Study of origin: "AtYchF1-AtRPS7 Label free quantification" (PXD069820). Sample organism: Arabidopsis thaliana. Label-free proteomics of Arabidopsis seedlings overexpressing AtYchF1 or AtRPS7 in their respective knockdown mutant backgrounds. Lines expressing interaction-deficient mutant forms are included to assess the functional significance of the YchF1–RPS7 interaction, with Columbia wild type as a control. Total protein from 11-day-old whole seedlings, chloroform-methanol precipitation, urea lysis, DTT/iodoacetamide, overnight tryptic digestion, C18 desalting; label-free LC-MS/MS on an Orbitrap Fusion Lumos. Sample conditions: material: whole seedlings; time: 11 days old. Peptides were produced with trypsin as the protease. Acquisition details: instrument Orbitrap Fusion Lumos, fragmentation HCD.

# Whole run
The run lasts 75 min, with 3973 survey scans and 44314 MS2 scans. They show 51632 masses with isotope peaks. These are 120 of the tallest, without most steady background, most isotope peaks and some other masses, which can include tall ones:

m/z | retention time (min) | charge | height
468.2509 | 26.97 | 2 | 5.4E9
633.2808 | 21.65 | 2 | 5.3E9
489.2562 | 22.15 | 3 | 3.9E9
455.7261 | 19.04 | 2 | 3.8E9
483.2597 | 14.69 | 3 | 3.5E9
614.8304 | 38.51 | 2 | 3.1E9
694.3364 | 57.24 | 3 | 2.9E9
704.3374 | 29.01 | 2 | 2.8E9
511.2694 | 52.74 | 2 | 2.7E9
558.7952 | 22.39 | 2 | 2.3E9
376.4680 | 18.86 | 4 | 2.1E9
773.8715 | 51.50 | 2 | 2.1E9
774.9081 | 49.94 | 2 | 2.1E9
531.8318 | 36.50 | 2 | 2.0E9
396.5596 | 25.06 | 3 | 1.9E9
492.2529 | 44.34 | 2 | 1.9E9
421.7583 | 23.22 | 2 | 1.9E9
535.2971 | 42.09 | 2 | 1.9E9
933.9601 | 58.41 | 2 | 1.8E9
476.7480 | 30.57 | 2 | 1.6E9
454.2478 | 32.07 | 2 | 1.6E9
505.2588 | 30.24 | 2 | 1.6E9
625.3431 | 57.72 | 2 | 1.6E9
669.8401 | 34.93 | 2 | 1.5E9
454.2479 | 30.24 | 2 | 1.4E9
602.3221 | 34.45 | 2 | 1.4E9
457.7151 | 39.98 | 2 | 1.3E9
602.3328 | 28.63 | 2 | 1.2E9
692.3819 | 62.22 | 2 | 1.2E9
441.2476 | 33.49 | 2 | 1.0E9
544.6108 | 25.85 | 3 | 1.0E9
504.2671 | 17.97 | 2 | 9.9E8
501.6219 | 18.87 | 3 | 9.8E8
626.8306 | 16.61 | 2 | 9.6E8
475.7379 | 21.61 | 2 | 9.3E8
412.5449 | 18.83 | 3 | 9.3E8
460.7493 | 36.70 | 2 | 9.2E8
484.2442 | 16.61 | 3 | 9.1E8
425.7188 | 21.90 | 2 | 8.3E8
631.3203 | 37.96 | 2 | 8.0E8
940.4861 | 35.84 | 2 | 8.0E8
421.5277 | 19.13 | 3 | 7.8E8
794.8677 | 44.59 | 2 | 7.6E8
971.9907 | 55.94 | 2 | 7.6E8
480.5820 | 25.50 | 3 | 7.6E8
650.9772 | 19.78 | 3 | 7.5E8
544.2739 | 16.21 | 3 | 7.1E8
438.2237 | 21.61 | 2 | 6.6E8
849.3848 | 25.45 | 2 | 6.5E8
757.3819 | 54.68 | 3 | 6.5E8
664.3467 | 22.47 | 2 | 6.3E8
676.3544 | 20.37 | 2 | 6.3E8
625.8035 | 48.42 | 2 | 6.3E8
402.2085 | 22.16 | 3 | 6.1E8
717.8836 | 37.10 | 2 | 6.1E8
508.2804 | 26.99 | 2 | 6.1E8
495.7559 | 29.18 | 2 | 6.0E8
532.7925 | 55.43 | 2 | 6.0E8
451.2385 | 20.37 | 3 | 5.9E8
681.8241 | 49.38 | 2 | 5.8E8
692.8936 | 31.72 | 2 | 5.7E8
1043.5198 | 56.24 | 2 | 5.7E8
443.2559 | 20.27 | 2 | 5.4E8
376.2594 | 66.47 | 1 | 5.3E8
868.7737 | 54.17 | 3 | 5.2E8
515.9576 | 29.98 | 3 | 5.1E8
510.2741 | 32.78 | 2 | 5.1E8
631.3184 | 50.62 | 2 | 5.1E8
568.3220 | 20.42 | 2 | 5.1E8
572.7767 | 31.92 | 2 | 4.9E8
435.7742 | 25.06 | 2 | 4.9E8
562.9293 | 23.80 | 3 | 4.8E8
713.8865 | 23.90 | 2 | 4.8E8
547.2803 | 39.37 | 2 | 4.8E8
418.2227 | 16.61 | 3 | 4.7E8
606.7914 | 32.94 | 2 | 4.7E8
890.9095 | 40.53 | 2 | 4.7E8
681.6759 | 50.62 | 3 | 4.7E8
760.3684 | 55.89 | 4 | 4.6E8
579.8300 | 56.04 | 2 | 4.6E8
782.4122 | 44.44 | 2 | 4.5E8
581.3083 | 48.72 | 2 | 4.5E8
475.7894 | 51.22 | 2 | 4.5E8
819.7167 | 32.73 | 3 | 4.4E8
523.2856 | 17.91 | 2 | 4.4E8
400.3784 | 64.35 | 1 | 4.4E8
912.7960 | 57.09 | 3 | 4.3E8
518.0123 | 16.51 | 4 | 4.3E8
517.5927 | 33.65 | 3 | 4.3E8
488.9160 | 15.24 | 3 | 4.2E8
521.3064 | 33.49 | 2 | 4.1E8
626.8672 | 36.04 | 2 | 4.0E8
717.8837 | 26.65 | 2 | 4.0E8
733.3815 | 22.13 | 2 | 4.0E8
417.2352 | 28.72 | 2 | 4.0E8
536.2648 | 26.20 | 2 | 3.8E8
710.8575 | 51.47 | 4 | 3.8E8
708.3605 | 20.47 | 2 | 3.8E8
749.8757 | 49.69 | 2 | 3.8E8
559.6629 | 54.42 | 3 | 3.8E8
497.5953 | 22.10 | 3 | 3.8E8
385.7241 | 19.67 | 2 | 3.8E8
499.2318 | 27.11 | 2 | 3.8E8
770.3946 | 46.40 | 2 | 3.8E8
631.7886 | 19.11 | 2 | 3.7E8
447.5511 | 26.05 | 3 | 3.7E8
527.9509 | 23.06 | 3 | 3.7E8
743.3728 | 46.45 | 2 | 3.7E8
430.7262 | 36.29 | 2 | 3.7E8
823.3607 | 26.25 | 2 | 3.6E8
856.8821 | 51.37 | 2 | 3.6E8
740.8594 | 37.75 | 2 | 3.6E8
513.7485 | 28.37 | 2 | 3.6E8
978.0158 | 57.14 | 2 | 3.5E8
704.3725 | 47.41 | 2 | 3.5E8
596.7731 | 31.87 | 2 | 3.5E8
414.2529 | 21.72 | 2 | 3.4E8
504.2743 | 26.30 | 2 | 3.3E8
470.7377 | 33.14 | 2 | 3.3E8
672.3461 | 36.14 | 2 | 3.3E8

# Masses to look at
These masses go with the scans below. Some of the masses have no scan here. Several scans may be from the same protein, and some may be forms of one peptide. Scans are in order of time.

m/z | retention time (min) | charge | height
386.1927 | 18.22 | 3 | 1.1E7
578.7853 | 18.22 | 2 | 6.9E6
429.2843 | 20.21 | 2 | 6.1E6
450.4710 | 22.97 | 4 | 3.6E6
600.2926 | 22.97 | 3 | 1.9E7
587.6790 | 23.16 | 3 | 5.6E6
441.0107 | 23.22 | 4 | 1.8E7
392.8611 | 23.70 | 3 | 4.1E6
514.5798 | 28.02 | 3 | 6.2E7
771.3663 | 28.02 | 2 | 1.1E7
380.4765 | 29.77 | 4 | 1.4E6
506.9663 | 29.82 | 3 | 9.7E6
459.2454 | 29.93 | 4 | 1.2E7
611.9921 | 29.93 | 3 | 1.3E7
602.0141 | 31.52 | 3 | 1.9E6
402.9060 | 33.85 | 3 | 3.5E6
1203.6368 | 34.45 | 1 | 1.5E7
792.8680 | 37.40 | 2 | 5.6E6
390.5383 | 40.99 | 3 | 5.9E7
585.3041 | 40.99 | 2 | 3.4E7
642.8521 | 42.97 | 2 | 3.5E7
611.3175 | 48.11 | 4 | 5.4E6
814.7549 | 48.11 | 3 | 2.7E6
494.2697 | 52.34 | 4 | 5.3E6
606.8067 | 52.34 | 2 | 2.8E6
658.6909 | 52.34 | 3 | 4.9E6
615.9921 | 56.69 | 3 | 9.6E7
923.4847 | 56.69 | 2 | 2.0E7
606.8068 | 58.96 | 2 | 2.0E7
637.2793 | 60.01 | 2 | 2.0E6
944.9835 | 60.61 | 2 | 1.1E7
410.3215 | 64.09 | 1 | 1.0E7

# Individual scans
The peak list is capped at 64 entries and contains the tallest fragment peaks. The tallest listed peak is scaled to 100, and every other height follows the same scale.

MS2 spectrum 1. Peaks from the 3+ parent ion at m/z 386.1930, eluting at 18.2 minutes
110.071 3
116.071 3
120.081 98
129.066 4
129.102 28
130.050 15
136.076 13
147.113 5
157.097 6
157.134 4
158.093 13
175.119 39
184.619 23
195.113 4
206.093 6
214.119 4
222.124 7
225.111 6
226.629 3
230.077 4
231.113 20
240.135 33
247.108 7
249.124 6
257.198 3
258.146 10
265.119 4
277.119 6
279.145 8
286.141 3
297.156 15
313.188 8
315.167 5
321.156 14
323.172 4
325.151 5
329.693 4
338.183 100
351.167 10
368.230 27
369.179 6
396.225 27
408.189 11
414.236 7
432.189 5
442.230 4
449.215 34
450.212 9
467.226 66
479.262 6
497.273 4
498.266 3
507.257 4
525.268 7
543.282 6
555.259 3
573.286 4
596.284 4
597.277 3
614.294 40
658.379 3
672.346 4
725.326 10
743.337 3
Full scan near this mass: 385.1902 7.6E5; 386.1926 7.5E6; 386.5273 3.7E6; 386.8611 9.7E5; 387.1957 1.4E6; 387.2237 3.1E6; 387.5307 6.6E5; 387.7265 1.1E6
Explained peaks: 338.18 is y2; 120.08 is immonium F; 467.23 is y3; 614.29 is y4; 175.12 is y1; 449.22 is y3-H2O; 240.14 is b2-H2O; 129.10 is internal GV-CO; 396.23 is b4-H2O; 297.16 is b3-H2O; 321.16 is y2-NH3; 136.08 is immonium Y; 158.09 is y1-NH3; 725.33 is y5-H2O; 258.15 is b2; 450.21 is y7^2+; 525.27 is b5-H2O; 414.24 is b4; 249.12 is internal EF-CO; 543.28 is b5; 277.12 is internal EF; 225.11 is y3-H2O^2+; 157.10 is internal GV; 315.17 is b3; 596.28 is y4-H2O; 286.14 is internal GVE; 743.34 is y5
Peptide candidates:
1) EKGVEFEYR (0.99)

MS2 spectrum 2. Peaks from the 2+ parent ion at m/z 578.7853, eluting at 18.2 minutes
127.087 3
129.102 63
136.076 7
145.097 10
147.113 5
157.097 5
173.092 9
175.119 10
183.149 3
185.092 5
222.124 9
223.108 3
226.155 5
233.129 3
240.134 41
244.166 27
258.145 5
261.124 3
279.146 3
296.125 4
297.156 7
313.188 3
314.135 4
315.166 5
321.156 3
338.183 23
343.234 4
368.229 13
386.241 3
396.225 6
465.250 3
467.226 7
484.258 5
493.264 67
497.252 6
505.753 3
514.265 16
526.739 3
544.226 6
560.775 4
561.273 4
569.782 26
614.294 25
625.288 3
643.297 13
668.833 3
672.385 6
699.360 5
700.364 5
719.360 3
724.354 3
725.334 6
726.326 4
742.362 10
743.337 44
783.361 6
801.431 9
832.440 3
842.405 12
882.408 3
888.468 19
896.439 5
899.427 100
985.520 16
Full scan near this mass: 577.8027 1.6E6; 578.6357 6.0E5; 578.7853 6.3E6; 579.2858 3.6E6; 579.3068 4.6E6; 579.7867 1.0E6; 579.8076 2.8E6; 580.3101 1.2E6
Same neutral mass as scan 1, in a different charge state and at about the same time. The peaks in common include scan 1's b2, b3, y1, y2, y3, y4 and y5.
Explained peaks: 899.43 is y7; 129.10 is internal GV-CO; 743.34 is y5; 240.13 is b2-H2O; 569.78 is parent-H2O^2+; 614.29 is y4; 338.18 is y2; 514.27 is y8^2+; 842.41 is y6; 175.12 is y1; 297.16 is b3-H2O; 136.08 is immonium Y; 467.23 is y3; 396.23 is b4-H2O; 157.10 is internal GV; 315.17 is b3; 258.15 is b2; 321.16 is y2-NH3; 505.75 is y8-NH3^2+; 882.41 is y7-NH3
Peptide candidates:
1) EKGVEFEYR (0.99)
Likely also present: ATPSETEVVPK [z=2] - 147.11 is y1; 173.09 is b2; 244.17 is y2; 343.23 is y3; 801.43 is y7; 888.47 is y8; 985.52 is y9

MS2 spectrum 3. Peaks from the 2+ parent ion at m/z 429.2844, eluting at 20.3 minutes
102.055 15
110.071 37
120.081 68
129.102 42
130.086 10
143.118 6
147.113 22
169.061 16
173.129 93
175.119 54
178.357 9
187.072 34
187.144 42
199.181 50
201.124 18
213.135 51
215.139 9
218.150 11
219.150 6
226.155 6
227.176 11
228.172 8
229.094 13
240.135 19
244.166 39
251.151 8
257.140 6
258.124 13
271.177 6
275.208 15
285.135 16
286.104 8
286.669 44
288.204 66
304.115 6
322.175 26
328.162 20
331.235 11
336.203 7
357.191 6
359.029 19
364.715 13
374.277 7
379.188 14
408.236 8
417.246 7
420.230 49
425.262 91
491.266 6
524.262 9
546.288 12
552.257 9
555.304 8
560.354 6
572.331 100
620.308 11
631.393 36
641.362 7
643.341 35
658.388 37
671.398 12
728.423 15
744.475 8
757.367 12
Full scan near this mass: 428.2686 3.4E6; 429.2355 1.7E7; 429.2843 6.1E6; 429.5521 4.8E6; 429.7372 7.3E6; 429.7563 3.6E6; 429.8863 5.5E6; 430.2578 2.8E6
Explained peaks: 199.18 is a2; 129.10 is y1-H2O; 631.39 is y5; 147.11 is y1; 275.21 is y2; 227.18 is b2; 130.09 is y1-NH3; 744.48 is y6; 374.28 is y3; 560.35 is y4
Peptide candidates:
1) LIAWVKK (0.90)
Likely also present: EGVFHLR [z=2] - 175.12 is y1; 187.07 is b2; 288.20 is y2; 425.26 is y3; 572.33 is y4; 671.40 is y5; 728.42 is y6

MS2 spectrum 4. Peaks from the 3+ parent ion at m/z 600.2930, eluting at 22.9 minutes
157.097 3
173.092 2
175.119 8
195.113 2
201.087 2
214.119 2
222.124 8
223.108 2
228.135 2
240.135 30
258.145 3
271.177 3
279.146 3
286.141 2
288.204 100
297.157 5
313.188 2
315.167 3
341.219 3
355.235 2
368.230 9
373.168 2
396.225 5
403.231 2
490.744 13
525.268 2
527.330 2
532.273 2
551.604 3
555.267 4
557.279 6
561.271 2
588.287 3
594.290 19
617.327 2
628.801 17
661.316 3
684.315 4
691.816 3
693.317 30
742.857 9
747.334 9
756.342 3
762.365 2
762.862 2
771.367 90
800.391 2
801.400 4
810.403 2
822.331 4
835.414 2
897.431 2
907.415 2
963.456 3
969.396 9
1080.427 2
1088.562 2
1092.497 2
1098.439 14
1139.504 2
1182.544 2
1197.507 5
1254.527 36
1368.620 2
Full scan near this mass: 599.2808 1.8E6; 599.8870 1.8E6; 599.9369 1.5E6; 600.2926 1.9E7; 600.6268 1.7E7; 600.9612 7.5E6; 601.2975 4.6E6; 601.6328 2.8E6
Relative to scan 1, this peptide measures about 642.30 Da heavier. Recurring here: that scan's b2, b3 and y1. Moved by the same mass, divided by the ion's charge: scan 1's y7^2+ to 771.37 (y12^2+ here).
Explained peaks: 288.20 is y2; 771.37 is y12^2+; 240.14 is b2-H2O; 693.32 is y10^2+; 594.29 is parent-H2O^3+; 628.80 is y9^2+; 490.74 is y7^2+; 747.33 is b12-H2O^2+; 742.86 is y11^2+; 175.12 is y1; 557.28 is y13^3+; 297.16 is b3-H2O; 396.23 is b4-H2O; 684.32 is y10-H2O^2+; 555.27 is y8^2+; 756.34 is b12^2+; 661.32 is y5; 157.10 is internal GV; 271.18 is y2-NH3; 315.17 is b3; 963.46 is y7-NH3; 258.15 is b2; 762.86 is y12-H2O^2+ isotope; 403.23 is y3; 762.37 is y12-H2O^2+; 1092.50 is y8-NH3; 835.41 is y13^2+; 1368.62 is y10-NH3; 532.27 is y4; 800.39 is y6-NH3; 525.27 is b5-H2O; 561.27 is b9-NH3^2+; 286.14 is internal GVE
Peptide candidates:
1) EKGVEFEYREEDLR (0.99)

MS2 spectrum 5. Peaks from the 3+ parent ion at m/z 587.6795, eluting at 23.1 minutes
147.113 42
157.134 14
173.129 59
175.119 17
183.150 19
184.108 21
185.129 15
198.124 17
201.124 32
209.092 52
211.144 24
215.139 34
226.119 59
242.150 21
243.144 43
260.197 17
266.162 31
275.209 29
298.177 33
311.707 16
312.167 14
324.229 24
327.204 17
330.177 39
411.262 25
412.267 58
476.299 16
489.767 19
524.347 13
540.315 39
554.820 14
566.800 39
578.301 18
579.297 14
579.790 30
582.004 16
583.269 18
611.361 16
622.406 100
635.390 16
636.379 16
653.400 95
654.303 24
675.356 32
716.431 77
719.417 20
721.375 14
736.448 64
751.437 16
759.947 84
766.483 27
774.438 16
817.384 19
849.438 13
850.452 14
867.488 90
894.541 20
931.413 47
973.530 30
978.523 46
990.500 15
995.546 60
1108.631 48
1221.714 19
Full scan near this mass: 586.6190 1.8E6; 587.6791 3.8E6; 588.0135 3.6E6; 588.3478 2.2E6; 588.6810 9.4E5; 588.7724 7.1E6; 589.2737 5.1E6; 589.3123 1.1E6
Explained peaks: 622.41 is y5; 653.40 is b6; 867.49 is y7; 759.95 is y13^2+; 716.43 is y12^2+; 736.45 is y6; 995.55 is y8; 226.12 is b2-NH3; 412.27 is y3; 1108.63 is y9; 978.52 is y8-NH3; 243.14 is b2; 147.11 is y1; 540.32 is b5; 330.18 is b3; 298.18 is internal SPL; 266.16 is internal HK; 275.21 is y2; 766.48 is b7; 411.26 is internal SPLL; 324.23 is internal PLL; 211.14 is internal PL; 242.15 is internal LQ; 719.42 is y6-NH3; 894.54 is b8; 489.77 is y8-NH3^2+; 183.15 is internal PL-CO; 1221.71 is y10; 198.12 is y3-NH3^2+; 327.20 is b6^2+; 476.30 is internal PIHK; 636.38 is b6-NH3; 582.00 is parent-NH3^3+; 635.39 is b6-H2O; 311.71 is y5^2+; 751.44 is y13-NH3^2+; 611.36 is y10^2+; 554.82 is y9^2+; 312.17 is b3-H2O
Peptide candidates:
1) NKSPLLLQMNPIHKK (0.99)

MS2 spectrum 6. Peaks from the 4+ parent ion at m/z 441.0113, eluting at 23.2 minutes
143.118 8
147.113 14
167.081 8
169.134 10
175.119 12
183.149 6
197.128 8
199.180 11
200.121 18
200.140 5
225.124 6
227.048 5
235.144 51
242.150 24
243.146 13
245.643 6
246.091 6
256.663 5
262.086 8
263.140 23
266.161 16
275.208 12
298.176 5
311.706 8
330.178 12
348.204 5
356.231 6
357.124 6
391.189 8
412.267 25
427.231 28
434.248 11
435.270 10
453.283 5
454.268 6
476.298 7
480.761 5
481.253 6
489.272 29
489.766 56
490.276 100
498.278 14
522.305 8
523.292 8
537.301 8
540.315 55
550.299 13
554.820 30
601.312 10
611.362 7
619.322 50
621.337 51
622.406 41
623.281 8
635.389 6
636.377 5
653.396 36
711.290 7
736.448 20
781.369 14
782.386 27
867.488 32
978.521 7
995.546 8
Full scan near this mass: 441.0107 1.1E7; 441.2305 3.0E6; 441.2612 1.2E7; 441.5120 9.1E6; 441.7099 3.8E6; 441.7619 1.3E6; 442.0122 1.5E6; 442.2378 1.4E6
Same neutral mass as scan 5, in a different charge state and at about the same time. The peaks in common include that scan's y3, y5, y5^2+, y6, y7, y8, y9^2+ and y10^2+.
Explained peaks: 489.77 is y8-NH3^2+; 540.32 is b5; 622.41 is y5; 653.40 is b6; 867.49 is y7; 554.82 is y9^2+; 427.23 is b4; 412.27 is y3; 242.15 is internal LQ; 736.45 is y6; 266.16 is internal HK; 498.28 is y8^2+; 147.11 is y1; 243.15 is b2; 330.18 is b3; 275.21 is y2; 434.25 is y7^2+; 523.29 is b5-NH3; 522.31 is b5-H2O; 311.71 is y5^2+; 995.55 is y8; 611.36 is y10^2+; 476.30 is internal PIHK; 978.52 is y8-NH3; 246.09 is internal MN; 635.39 is b6-H2O; 298.18 is internal SPL; 348.20 is internal PIH; 636.38 is b6-NH3
Peptide candidates:
1) NKSPLLLQMNPIHKK (0.99)

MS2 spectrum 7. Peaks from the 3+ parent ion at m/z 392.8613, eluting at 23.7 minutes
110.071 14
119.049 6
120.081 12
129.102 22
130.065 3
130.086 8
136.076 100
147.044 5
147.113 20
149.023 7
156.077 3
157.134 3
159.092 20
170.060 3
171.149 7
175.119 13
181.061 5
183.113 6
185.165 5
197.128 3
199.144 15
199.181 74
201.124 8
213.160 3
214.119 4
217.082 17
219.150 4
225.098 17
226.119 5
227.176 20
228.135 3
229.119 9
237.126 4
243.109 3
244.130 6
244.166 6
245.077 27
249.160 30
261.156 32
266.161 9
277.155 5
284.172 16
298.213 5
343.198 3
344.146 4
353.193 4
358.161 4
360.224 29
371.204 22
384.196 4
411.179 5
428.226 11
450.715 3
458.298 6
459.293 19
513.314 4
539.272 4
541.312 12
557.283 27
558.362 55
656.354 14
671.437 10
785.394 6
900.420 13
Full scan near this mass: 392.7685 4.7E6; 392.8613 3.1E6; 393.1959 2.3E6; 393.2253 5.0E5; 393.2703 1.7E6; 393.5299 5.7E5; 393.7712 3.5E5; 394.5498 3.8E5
Explained peaks: 136.08 is immonium Y; 249.16 is a2; 557.28 is y4; 129.10 is y1-H2O; 371.20 is y3; 159.09 is immonium W; 147.11 is y1; 284.17 is y2; 656.35 is y5; 110.07 is immonium H; 900.42 is y7; 266.16 is y2-H2O; 130.09 is y1-NH3; 785.39 is y6; 277.16 is b2; 411.18 is internal WSH; 539.27 is y4-H2O; 358.16 is internal IDE; 384.20 is y6-H2O^2+; 353.19 is y3-H2O; 344.15 is internal DEV; 450.72 is y7^2+
Peptide candidates:
1) YIDEVWSHK (0.99)

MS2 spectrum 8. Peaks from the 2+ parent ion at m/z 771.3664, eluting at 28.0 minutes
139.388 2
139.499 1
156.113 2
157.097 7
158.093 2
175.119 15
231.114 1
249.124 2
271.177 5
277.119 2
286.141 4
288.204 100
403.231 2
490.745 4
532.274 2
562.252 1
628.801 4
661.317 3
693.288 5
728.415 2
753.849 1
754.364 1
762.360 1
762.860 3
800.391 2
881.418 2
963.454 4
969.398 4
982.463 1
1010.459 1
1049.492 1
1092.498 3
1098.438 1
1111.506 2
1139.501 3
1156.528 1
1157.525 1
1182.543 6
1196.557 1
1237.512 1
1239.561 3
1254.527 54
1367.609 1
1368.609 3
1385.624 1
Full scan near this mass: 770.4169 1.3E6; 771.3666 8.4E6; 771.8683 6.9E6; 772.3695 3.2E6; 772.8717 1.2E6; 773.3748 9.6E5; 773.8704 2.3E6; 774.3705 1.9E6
Relative to scan 4, the neutral mass is about 257.14 Da lighter. The peaks in common include scan 4's y1, y2, y3, y4, y5, y7^2+ and y9^2+.
Explained peaks: 288.20 is y2; 1254.53 is b10; 175.12 is y1; 157.10 is b2; 271.18 is y2-NH3; 490.75 is y7^2+; 286.14 is b3; 963.45 is y7-NH3; 628.80 is y9^2+; 1368.61 is y10-NH3; 1239.56 is y9-NH3; 1139.50 is b9; 1092.50 is y8-NH3; 762.86 is parent-NH3^2+; 661.32 is y5; 403.23 is y3; 249.12 is internal EF-CO; 158.09 is y1-NH3; 800.39 is y6-NH3; 277.12 is internal EF; 1111.51 is a9; 532.27 is y4; 881.42 is b7; 1385.62 is y10; 1237.51 is b10-NH3; 1367.61 is b11; 1010.46 is b8; 982.46 is a8; 762.36 is parent-H2O^2+; 562.25 is b5
Peptide candidates:
1) GVEFEYREEDLR (0.99)

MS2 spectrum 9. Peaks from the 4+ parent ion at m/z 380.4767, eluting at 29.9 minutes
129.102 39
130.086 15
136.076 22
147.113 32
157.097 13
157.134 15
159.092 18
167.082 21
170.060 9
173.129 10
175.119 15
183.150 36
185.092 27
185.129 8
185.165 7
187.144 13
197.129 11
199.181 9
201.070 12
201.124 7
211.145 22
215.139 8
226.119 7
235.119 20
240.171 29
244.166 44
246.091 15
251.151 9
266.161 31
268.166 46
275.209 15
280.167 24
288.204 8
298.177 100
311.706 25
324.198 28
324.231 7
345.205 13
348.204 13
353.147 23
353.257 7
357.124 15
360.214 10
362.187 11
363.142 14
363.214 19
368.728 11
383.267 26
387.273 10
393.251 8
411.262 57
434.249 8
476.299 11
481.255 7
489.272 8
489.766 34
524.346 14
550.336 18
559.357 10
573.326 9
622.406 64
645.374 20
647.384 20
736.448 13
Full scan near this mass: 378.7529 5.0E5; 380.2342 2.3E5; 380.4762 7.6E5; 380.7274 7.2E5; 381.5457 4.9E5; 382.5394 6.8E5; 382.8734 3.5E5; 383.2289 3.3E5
Against scan 6, the neutral mass is about 242.14 Da lighter. Recurring here: scan 6's y1, y2, y5, y5^2+, y6 and y7^2+. Shifted by that mass: that scan's b4 to 185.09 (b2 here), b5 to 298.18 (b3 here), b6 to 411.26 (b4 here).
Explained peaks: 298.18 is b3; 622.41 is y5; 411.26 is b4; 129.10 is y1-H2O; 489.77 is y8-NH3^2+; 147.11 is y1; 185.09 is b2; 383.27 is a4; 311.71 is y5^2+; 280.17 is b3-H2O; 167.08 is b2-H2O; 275.21 is y2; 130.09 is y1-NH3; 524.35 is b5; 348.20 is internal PIH; 736.45 is y6; 157.10 is a2; 368.73 is y6^2+; 476.30 is internal PIHK; 360.21 is y6-NH3^2+; 434.25 is y7^2+; 393.25 is b4-H2O; 324.23 is internal PLL
Peptide candidates:
1) SPLLLQMNPIHKK (0.99)

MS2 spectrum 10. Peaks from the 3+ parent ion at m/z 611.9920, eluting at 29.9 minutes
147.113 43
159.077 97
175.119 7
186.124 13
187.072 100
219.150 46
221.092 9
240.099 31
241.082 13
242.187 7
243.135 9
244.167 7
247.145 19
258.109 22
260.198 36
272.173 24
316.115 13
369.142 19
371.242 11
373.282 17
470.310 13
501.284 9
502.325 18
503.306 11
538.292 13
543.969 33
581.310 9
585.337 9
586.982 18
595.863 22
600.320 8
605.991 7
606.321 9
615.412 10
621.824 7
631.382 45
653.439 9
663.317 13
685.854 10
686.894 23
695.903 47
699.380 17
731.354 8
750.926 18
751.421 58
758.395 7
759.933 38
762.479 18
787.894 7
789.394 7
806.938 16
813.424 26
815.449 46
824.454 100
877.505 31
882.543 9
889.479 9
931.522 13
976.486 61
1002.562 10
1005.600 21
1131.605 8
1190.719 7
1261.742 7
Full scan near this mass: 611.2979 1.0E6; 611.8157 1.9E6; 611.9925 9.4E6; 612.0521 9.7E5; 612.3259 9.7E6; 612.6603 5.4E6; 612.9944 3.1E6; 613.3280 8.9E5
Explained peaks: 824.45 is y14^2+; 187.07 is b2; 159.08 is a2; 751.42 is y13-NH3^2+; 695.90 is y12^2+; 815.45 is y14-H2O^2+; 631.38 is y11^2+; 147.11 is y1; 759.93 is y13^2+; 260.20 is y2; 240.10 is internal EQ-H2O; 877.51 is y7; 686.89 is y12-H2O^2+; 258.11 is internal EQ; 595.86 is y10^2+; 1005.60 is y8; 762.48 is y6; 502.33 is y4; 750.93 is y13-H2O^2+; 373.28 is y3; 316.12 is b3; 186.12 is internal GK; 503.31 is y8^2+; 615.41 is y5; 606.32 is parent-NH3^3+; 243.14 is internal IE; 731.35 is b13^2+; 605.99 is parent-H2O^3+; 787.89 is b14^2+; 1190.72 is y10; 242.19 is y2-H2O
Peptide candidates:
1) GEEQEAGKKDFIEILK (0.99)
Likely also present: FVYNNDVVPR [z=2] - 175.12 is y1; 247.15 is b2; 272.17 is y2; 371.24 is y3; 470.31 is y4; 585.34 is y5; 699.38 is y6; 813.42 is y7; 976.49 is y8

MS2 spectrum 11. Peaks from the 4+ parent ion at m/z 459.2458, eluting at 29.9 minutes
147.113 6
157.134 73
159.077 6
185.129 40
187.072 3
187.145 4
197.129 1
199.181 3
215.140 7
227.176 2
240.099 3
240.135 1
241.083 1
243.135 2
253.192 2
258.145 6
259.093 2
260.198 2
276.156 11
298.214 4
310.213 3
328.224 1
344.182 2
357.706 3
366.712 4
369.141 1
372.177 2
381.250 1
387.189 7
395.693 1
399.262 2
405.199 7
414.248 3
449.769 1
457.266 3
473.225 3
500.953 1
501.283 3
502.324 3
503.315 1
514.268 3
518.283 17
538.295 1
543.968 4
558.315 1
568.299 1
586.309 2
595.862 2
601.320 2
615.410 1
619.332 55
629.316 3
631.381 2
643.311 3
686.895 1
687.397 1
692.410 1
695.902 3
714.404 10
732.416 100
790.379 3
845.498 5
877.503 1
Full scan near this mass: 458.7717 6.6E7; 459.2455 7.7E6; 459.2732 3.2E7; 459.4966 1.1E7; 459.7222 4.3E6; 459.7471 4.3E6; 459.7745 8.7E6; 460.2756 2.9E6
Same neutral mass as scan 10, in a different charge state and at about the same time. Recurring here: scan 10's y1, y2, y4, y5, y7, y10^2+, y11^2+ and y12^2+.
Explained peaks: 159.08 is a2; 147.11 is y1; 187.15 is y3^2+; 187.07 is b2; 695.90 is y12^2+; 502.32 is y4; 631.38 is y11^2+; 595.86 is y10^2+; 260.20 is y2; 687.40 is y12-H2O^2+ isotope; 877.50 is y7; 615.41 is y5; 686.90 is y12-H2O^2+
Peptide candidates:
1) GEEQEAGKKDFIEILK (0.90)
Likely also present: ALLTLEEK [z=2] - 185.13 is b2; 276.16 is y2; 298.21 is b3; 399.26 is b4; 405.20 is y3; 518.28 is y4; 619.33 is y5; 732.42 is y6; 845.50 is y7

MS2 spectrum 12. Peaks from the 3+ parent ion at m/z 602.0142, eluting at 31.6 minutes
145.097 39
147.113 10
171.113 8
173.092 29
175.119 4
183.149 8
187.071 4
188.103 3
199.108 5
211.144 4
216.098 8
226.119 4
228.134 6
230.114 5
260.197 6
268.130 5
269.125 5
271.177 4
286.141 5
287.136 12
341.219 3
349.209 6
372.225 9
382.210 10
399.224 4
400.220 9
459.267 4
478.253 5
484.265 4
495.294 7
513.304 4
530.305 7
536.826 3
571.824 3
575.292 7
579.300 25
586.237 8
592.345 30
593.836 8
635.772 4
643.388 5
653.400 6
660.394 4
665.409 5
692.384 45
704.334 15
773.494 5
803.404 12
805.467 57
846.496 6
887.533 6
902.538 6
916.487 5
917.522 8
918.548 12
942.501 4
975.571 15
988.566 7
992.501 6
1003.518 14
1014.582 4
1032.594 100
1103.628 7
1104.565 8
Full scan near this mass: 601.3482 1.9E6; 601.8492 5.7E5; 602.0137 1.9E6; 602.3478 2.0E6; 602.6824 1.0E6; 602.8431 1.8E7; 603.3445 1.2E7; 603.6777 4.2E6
Explained peaks: -
Peptide candidates: unidentified

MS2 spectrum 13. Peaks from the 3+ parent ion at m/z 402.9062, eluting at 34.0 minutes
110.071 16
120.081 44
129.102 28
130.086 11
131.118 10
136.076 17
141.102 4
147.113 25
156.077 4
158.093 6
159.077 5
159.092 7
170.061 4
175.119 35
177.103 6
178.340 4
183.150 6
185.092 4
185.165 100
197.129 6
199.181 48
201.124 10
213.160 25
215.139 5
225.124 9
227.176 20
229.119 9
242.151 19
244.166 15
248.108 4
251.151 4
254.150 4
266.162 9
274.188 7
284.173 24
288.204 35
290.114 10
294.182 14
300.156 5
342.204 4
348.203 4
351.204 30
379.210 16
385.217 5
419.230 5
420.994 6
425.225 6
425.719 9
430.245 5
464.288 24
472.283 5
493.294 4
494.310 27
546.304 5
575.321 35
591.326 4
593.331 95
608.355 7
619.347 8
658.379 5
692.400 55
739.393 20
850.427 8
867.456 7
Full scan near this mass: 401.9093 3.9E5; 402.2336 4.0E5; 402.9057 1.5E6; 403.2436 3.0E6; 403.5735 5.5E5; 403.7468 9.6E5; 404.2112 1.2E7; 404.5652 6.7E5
Explained peaks: 199.18 is a2; 129.10 is y1-H2O; 494.31 is y4; 147.11 is y1; 284.17 is y2; 227.18 is b2; 739.39 is y6; 110.07 is immonium H; 130.09 is y1-NH3; 266.16 is y2-H2O; 425.72 is y7-NH3^2+; 850.43 is y7-NH3; 608.36 is y5; 867.46 is y7; 348.20 is internal PIH; 591.33 is y5-NH3
Peptide candidates:
1) LLLQMNPIHK (0.99)

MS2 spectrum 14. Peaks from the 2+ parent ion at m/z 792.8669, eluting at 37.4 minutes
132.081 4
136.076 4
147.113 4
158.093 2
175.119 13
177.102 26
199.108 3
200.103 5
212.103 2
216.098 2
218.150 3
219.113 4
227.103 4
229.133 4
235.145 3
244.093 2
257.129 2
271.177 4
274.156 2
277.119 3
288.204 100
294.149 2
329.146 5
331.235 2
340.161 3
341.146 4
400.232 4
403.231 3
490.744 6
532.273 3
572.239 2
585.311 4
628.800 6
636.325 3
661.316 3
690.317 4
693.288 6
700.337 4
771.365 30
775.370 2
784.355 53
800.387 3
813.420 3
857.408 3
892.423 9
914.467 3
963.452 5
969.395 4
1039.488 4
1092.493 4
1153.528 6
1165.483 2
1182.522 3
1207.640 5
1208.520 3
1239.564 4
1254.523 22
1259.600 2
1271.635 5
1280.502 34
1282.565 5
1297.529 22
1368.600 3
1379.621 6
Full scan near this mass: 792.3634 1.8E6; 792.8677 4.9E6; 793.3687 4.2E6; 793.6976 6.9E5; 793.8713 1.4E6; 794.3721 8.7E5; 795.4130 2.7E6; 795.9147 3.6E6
Relative to scan 8, this peptide measures about 43.00 Da heavier. Recurring here: that scan's y1, y2, y3, y4, y5, y7^2+ and y9^2+. Moved by the same mass: that scan's b2 to 200.10, b3 to 329.15, b10 to 1297.53.
Explained peaks: 288.20 is y2; 784.36 is parent-NH3^2+; 1280.50 is b10-NH3; 1297.53 is b10; 175.12 is y1; 490.74 is y7^2+; 628.80 is y9^2+; 329.15 is b3; 963.45 is y7-NH3; 200.10 is b2; 1092.49 is y8-NH3; 1239.56 is y9-NH3; 271.18 is y2-NH3; 136.08 is immonium Y; 277.12 is internal EF; 403.23 is y3; 1368.60 is y10-NH3; 661.32 is y5; 532.27 is y4; 800.39 is y6-NH3; 1165.48 is b9-NH3; 158.09 is y1-NH3
Peptide candidates:
1) [+43.0058]-GVEFEYREEDLR (0.90)

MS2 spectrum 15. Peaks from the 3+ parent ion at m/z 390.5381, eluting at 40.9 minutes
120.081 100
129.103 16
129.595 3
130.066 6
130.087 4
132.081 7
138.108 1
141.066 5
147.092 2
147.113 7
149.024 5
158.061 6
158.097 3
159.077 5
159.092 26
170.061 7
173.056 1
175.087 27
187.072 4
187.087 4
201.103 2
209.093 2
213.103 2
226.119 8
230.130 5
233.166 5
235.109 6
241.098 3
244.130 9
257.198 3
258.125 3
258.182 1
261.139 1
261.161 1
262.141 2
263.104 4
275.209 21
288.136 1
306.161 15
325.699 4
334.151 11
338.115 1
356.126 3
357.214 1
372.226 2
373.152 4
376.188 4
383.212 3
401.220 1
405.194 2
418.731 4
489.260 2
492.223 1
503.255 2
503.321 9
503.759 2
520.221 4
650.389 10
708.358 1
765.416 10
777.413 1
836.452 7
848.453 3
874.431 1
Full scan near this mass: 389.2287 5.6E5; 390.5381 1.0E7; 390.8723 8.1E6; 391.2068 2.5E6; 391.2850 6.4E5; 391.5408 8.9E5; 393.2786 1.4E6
Explained peaks: 120.08 is immonium F; 159.09 is immonium W; 275.21 is y2; 129.10 is y1-H2O; 306.16 is a2; 650.39 is y5; 765.42 is y6; 244.13 is internal DK; 503.32 is y4; 147.11 is y1; 836.45 is y7; 235.11 is internal DF-CO; 230.13 is internal WA-CO; 233.17 is internal FI-CO; 159.08 is internal AD-CO; 325.70 is y5^2+; 263.10 is internal DF; 187.07 is internal AD; 418.73 is y7^2+; 520.22 is b4; 373.15 is internal WAD; 130.09 is y1-NH3; 376.19 is internal DFI; 129.60 is y2-NH3^2+; 257.20 is y2-H2O; 383.21 is y6^2+; 258.13 is internal WA; 372.23 is y3-H2O; 405.19 is b3; 258.18 is y2-NH3; 492.22 is a4; 138.11 is y2^2+; 357.21 is internal IDK; 261.16 is internal FI
Peptide candidates:
1) FWADFIDKK (0.99)

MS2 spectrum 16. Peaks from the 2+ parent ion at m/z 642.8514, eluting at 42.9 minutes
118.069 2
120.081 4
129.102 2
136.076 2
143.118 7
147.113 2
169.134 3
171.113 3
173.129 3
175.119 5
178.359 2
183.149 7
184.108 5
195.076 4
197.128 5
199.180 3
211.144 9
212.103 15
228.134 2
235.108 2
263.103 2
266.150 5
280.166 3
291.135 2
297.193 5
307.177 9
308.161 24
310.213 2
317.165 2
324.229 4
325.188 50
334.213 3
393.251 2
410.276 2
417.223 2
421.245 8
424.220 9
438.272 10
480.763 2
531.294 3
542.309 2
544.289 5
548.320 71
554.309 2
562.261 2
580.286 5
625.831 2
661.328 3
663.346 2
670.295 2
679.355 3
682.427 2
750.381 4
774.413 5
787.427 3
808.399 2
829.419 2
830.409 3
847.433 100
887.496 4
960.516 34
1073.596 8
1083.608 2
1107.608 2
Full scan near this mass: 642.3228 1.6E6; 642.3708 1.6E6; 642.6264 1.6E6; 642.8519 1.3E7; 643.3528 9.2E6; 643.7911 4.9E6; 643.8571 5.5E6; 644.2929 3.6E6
Explained peaks: 847.43 is y7; 548.32 is y4; 325.19 is b3; 960.52 is y8; 308.16 is b3-NH3; 212.10 is b2; 438.27 is b4; 307.18 is b3-H2O; 211.14 is internal PI; 424.22 is y7^2+; 1073.60 is y9; 421.25 is b4-NH3; 183.15 is internal PI-CO; 175.12 is y1; 297.19 is a3; 184.11 is a2; 750.38 is y6; 324.23 is internal PIL; 195.08 is b2-NH3; 531.29 is y4-NH3; 830.41 is y7-NH3; 410.28 is a4; 663.35 is y5; 136.08 is immonium Y; 480.76 is y8^2+; 829.42 is y7-H2O
Peptide candidates:
1) NPILPSDPYLR (0.99)
Likely also present: DHGVNFFDNAEVYANGR [z=3] - 417.22 is y4; 580.29 is y5; 670.30 is b6; 679.36 is y6; 808.40 is y7

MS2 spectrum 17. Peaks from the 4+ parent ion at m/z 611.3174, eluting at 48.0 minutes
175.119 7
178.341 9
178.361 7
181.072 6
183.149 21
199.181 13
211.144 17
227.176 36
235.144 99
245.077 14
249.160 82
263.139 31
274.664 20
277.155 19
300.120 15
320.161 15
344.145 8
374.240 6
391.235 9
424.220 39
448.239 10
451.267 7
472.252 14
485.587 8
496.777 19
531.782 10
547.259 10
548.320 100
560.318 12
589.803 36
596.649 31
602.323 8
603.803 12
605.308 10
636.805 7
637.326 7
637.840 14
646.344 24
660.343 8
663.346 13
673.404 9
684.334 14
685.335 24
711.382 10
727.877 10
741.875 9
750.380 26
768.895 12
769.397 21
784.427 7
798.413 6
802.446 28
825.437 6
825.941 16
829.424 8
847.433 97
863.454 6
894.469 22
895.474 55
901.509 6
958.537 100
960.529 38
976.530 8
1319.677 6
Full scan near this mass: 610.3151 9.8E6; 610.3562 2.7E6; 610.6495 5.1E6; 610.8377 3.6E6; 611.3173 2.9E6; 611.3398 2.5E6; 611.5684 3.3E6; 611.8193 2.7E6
Relative to scan 16, the neutral mass is about 1157.55 Da heavier. Recurring here: that scan's y1, y4, y5, y6, y7 and y7^2+.
Explained peaks: 548.32 is y4; 847.43 is y7; 249.16 is a2; 424.22 is y7^2+; 750.38 is y6; 685.34 is b11^2+; 274.66 is y4^2+; 277.16 is b2; 300.12 is internal PSD; 472.25 is y8-NH3^2+; 663.35 is y5; 741.88 is b12^2+; 829.42 is y7-H2O; 344.15 is internal DEV; 175.12 is y1; 451.27 is y3; 636.81 is b10^2+; 798.41 is b13^2+
Peptide candidates:
1) YIDEVWSHKNPILPSDPYLR (0.99)

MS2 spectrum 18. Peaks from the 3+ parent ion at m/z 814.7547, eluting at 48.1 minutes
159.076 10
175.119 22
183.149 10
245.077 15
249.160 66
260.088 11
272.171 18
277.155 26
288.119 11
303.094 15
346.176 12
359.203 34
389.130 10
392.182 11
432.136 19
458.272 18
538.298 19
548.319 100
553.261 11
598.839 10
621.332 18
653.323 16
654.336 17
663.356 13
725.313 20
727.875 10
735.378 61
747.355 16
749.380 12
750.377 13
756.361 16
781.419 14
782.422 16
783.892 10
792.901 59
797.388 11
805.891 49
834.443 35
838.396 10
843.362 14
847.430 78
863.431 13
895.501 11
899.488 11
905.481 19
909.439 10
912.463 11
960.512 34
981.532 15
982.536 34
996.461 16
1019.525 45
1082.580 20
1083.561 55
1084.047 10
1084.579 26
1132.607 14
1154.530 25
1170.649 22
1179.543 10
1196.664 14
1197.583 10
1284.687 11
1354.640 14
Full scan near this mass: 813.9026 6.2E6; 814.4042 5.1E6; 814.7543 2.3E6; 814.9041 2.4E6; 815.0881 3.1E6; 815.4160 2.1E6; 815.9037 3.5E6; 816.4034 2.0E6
The same neutral mass as scan 17, at another charge and at about the same time. Shared peaks include scan 17's b2, y1, y4, y6 and y7.
Explained peaks: 548.32 is y4; 847.43 is y7; 249.16 is a2; 1083.56 is y18^2+; 960.51 is y8; 277.16 is b2; 1170.65 is y10; 175.12 is y1; 750.38 is y6; 392.18 is b3; 1284.69 is y11
Peptide candidates:
1) YIDEVWSHKNPILPSDPYLR (0.99)

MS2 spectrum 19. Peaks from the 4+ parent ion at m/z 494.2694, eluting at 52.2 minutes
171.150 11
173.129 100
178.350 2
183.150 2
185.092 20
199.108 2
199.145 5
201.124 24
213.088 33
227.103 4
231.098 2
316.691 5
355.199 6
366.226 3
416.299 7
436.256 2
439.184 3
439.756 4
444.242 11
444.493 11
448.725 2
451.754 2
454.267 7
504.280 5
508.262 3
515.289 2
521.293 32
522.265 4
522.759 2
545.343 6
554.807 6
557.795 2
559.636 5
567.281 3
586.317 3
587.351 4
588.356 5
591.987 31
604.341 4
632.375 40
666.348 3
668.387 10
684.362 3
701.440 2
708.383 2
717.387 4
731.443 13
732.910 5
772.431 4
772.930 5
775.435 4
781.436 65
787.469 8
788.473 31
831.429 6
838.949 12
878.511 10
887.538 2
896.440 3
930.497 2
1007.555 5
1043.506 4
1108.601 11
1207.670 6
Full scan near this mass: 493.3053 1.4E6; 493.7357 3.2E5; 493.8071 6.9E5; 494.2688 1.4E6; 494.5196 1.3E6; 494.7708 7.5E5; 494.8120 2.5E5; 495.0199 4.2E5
Explained peaks: 173.13 is a2; 781.44 is y13^2+; 632.38 is y5; 213.09 is internal PD; 521.29 is y13^3+; 591.99 is y15^3+; 201.12 is b2; 185.09 is internal PD-CO; 731.44 is y6; 838.95 is y14^2+; 1108.60 is y9; 444.49 is y15^4+ isotope; 444.24 is y15^4+; 878.51 is y7; 668.39 is y11^2+; 416.30 is y3; 454.27 is internal PEKV; 1207.67 is y10; 545.34 is y4; 355.20 is internal PEK; 554.81 is y9^2+; 1007.56 is y8; 732.91 is y12^2+; 504.28 is y8^2+; 772.93 is y13-NH3^2+; 316.69 is y5^2+; 559.64 is y14^3+; 772.43 is y13-H2O^2+; 227.10 is internal PE; 604.34 is y10^2+; 439.76 is y7^2+; 684.36 is internal PEKVTE; 366.23 is y6^2+; 439.18 is internal PDPE; 666.35 is internal PDPEKV; 567.28 is internal PDPEK; 231.10 is internal TE; 199.11 is internal PE-CO
Peptide candidates:
1) SLPDPEKVTEFVSELRK (0.99)

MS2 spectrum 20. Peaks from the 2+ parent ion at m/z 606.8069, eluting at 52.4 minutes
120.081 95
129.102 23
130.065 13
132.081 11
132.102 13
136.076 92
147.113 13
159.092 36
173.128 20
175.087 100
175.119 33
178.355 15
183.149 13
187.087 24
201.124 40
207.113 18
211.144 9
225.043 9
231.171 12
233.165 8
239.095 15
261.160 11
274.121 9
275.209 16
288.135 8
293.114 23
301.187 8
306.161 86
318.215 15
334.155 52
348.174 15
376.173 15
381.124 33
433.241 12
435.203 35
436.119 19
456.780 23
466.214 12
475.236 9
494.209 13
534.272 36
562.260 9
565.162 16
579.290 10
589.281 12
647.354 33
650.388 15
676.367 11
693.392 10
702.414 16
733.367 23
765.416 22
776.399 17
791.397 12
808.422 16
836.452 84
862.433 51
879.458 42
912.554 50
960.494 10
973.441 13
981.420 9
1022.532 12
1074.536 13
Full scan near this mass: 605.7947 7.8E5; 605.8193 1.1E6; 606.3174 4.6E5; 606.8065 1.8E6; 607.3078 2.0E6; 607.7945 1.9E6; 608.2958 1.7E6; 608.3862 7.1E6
Against scan 15, the neutral mass is about 43.01 Da heavier. Shared peaks include scan 15's y1. Shifted by that mass: scan 15's y2 to 318.22, y5 to 693.39, y6 to 808.42, y7 to 879.46.
Explained peaks: 120.08 is immonium F; 306.16 is a2; 334.16 is b2; 862.43 is y7-NH3; 879.46 is y7; 159.09 is immonium W; 129.10 is y1-H2O; 808.42 is y6; 318.22 is y2; 147.11 is y1; 791.40 is y6-NH3; 433.24 is y3; 676.37 is y5-NH3; 693.39 is y5; 301.19 is y2-NH3
Peptide candidates:
1) FWADFIDK[+43.0058]K (0.90)

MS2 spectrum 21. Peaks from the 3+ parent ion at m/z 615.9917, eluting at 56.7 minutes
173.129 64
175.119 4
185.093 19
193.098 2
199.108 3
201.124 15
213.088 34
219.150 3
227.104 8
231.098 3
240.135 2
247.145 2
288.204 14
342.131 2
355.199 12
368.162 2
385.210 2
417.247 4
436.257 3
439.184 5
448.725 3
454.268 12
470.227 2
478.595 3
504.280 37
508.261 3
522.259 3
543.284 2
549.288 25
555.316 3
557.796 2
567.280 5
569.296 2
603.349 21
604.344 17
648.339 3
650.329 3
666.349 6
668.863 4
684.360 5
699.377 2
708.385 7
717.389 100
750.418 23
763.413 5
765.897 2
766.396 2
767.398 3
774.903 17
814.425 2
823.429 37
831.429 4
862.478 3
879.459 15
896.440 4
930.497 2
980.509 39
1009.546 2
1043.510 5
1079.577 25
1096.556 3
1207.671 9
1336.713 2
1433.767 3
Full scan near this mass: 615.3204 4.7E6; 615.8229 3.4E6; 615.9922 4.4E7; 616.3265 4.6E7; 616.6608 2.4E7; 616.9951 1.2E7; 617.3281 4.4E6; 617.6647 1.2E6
Compared with scan 19, the neutral mass is about 128.10 Da lighter. Recurring here: that scan's b2. Moved by the same mass: scan 19's y3 to 288.20 (y2 here), y4 to 417.25 (y3 here), y5 to 504.28 (y4 here), y6 to 603.35 (y5 here), y7 to 750.42 (y6 here).
Explained peaks: 717.39 is y12^2+; 173.13 is a2; 980.51 is y8; 504.28 is y4; 823.43 is y14^2+; 213.09 is internal PD; 549.29 is y14^3+; 1079.58 is y9; 750.42 is y6; 603.35 is y5; 185.09 is internal PD-CO; 604.34 is y10^2+; 774.90 is y13^2+; 201.12 is b2; 879.46 is y7; 288.20 is y2; 454.27 is internal PEKV; 355.20 is internal PEK; 1207.67 is y10; 227.10 is internal PE; 708.39 is y12-H2O^2+; 666.35 is internal PDPEKV; 439.18 is internal PDPE; 567.28 is internal PDPEK; 684.36 is internal PEKVTE; 175.12 is y1; 417.25 is y3; 668.86 is y11^2+; 219.15 is internal FV-CO; 1433.77 is y12; 199.11 is internal PE-CO; 555.32 is internal PEKVT; 231.10 is internal TE; 1096.56 is b10; 767.40 is b7; 1336.71 is y11; 766.40 is y13-NH3^2+; 814.43 is y14-H2O^2+; 342.13 is internal DPE; 470.23 is internal DPEK; 765.90 is y13-H2O^2+; 247.15 is internal FV
Peptide candidates:
1) SLPDPEKVTEFVSELR (0.99)
Likely also present: GYFVLNDVFR [z=2] - 368.16 is b3; 650.33 is y5; 763.41 is y6; 862.48 is y7; 1009.55 is y8

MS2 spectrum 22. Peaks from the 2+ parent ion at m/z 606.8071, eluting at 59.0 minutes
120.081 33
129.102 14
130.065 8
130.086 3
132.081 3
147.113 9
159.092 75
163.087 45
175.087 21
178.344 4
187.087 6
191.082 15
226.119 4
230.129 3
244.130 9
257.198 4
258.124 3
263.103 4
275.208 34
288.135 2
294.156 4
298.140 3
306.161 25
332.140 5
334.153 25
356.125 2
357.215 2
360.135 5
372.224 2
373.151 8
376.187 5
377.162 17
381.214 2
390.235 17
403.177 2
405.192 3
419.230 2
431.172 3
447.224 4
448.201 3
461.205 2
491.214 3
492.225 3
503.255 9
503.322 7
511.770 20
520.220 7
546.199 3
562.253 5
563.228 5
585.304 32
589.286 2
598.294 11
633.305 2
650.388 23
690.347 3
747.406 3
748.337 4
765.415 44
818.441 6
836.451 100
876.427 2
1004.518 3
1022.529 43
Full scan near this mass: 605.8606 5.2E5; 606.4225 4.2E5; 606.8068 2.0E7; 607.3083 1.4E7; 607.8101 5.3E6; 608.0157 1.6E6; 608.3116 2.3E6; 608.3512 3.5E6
Against scan 15, the neutral mass is about 43.01 Da heavier. The peaks in common include scan 15's y1, y2, y4, y5, y6 and y7. Shifted by that mass: that scan's b3 to 448.20, b4 to 563.23.
Explained peaks: 836.45 is y7; 159.09 is immonium W; 163.09 is a1; 765.42 is y6; 1022.53 is y8; 275.21 is y2; 120.08 is immonium F; 650.39 is y5; 511.77 is y8^2+; 390.24 is y3; 377.16 is b2; 191.08 is b1; 129.10 is y1-H2O; 598.29 is parent-NH3^2+; 147.11 is y1; 244.13 is internal DK; 503.26 is y8-NH3^2+; 373.15 is internal WAD; 520.22 is internal WADF; 503.32 is y4; 818.44 is y7-H2O; 563.23 is b4; 376.19 is internal DFI; 447.22 is internal ADFI; 263.10 is internal DF; 257.20 is y2-H2O; 448.20 is b3; 258.12 is internal WA; 130.09 is y1-NH3; 747.41 is y6-H2O; 491.21 is internal DFID; 230.13 is internal WA-CO; 1004.52 is y8-H2O; 372.22 is y3-H2O; 357.22 is internal IDK
Peptide candidates:
1) [+43.0058]-FWADFIDKK (0.75)

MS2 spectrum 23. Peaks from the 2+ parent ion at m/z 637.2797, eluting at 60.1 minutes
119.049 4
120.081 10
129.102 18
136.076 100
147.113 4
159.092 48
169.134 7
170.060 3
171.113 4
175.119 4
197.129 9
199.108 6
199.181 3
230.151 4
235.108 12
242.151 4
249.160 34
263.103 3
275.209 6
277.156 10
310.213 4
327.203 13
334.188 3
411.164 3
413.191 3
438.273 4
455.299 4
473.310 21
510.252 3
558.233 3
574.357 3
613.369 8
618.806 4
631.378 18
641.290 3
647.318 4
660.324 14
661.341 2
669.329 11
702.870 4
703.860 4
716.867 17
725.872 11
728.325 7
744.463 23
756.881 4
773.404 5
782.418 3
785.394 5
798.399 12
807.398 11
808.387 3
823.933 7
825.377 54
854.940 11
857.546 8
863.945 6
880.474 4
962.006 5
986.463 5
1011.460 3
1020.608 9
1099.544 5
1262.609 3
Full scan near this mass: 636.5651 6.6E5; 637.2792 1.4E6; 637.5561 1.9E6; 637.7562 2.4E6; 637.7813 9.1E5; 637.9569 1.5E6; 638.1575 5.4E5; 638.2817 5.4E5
Explained peaks: 825.38 is y7; 159.09 is immonium W; 235.11 is a2; 120.08 is immonium F; 728.33 is y6; 175.12 is y1; 413.19 is y7^2+; 1011.46 is y8; 641.29 is y5; 510.25 is y4; 263.10 is b2
Peptide candidates:
1) DFWPSMFGMR (0.99)

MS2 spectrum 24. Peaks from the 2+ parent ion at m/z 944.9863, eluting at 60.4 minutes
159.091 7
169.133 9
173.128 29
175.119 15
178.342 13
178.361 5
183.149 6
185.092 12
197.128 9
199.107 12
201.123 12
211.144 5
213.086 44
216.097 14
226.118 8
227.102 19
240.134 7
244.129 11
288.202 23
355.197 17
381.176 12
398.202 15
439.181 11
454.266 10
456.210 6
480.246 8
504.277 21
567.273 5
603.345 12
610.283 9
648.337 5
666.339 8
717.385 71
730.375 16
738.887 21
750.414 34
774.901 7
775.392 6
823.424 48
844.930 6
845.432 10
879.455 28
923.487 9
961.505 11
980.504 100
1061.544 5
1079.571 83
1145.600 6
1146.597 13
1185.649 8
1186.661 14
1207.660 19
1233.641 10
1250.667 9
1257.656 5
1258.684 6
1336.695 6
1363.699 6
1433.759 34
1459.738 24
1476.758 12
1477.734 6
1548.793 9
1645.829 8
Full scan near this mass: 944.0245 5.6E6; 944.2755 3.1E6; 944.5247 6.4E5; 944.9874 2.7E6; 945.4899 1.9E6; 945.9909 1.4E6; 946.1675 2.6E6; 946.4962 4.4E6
Explained peaks: -
Peptide candidates: no confident match

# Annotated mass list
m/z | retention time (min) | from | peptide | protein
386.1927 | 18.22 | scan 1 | EKGVEFEYR | GSTU19 (or a close relative)
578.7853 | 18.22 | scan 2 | EKGVEFEYR | GSTU19 (or a close relative)
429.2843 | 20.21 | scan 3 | LIAWVKK | GSTU19
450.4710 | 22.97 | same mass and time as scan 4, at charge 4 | EKGVEFEYREEDLR | GSTU19
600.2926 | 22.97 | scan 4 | EKGVEFEYREEDLR | GSTU19
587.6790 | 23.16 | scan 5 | NKSPLLLQMNPIHKK | GSTU19 (or a close relative)
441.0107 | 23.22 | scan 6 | NKSPLLLQMNPIHKK | GSTU19 (or a close relative)
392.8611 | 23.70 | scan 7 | YIDEVWSHK | GSTU19
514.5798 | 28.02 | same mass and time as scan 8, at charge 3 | GVEFEYREEDLR | GSTU19
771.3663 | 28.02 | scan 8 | GVEFEYREEDLR | GSTU19
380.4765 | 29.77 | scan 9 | SPLLLQMNPIHKK | GSTU19 (or a close relative)
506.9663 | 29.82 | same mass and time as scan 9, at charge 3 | SPLLLQMNPIHKK | GSTU19 (or a close relative)
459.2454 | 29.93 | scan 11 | GEEQEAGKKDFIEILK | GSTU19
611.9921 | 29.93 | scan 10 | GEEQEAGKKDFIEILK | GSTU19
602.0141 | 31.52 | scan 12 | unassigned | -
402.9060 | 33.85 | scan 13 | LLLQMNPIHK | GSTU19 (or a close relative)
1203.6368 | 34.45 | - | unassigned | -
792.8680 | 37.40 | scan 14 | [+43.0058]-GVEFEYREEDLR | GSTU19
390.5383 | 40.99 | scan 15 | FWADFIDKK | GSTU19 (or a close relative)
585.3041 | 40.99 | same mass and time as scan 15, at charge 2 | FWADFIDKK | GSTU19 (or a close relative)
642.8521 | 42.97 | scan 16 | NPILPSDPYLR | GSTU19
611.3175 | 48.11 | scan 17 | YIDEVWSHKNPILPSDPYLR | GSTU19
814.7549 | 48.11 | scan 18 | YIDEVWSHKNPILPSDPYLR | GSTU19
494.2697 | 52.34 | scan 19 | SLPDPEKVTEFVSELRK | GSTU19
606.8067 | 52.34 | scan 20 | FWADFIDK[+43.0058]K | GSTU19 (or a close relative)
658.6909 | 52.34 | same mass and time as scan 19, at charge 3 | SLPDPEKVTEFVSELRK | GSTU19
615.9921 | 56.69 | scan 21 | SLPDPEKVTEFVSELR | GSTU19
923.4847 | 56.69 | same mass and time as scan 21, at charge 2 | SLPDPEKVTEFVSELR | GSTU19
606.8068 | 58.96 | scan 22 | [+43.0058]-FWADFIDKK (uncertain) | GSTU19 (or a close relative), if the peptide is right
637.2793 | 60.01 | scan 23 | DFWPSMFGMR | GSTU19 (or a close relative)
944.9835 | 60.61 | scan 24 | unassigned | -
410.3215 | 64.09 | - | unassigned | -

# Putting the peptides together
- Scans 1, 2, 3, 4, 5, 6, 7, 8, 9, 10, 11, 13, 14, 15, 16, 17, 18, 19, 20, 21 and 23: 15 peptides of Glutathione S-transferase U19 (GSTU19, Q9ZRW8). These scans cover residues 9-18, 25-53, 73-92, 97-105, 118-133, 182-188 and 198-214 of its 219 residues. 6 of the peptides could also come from a close relative. Scan 22 may belong here too.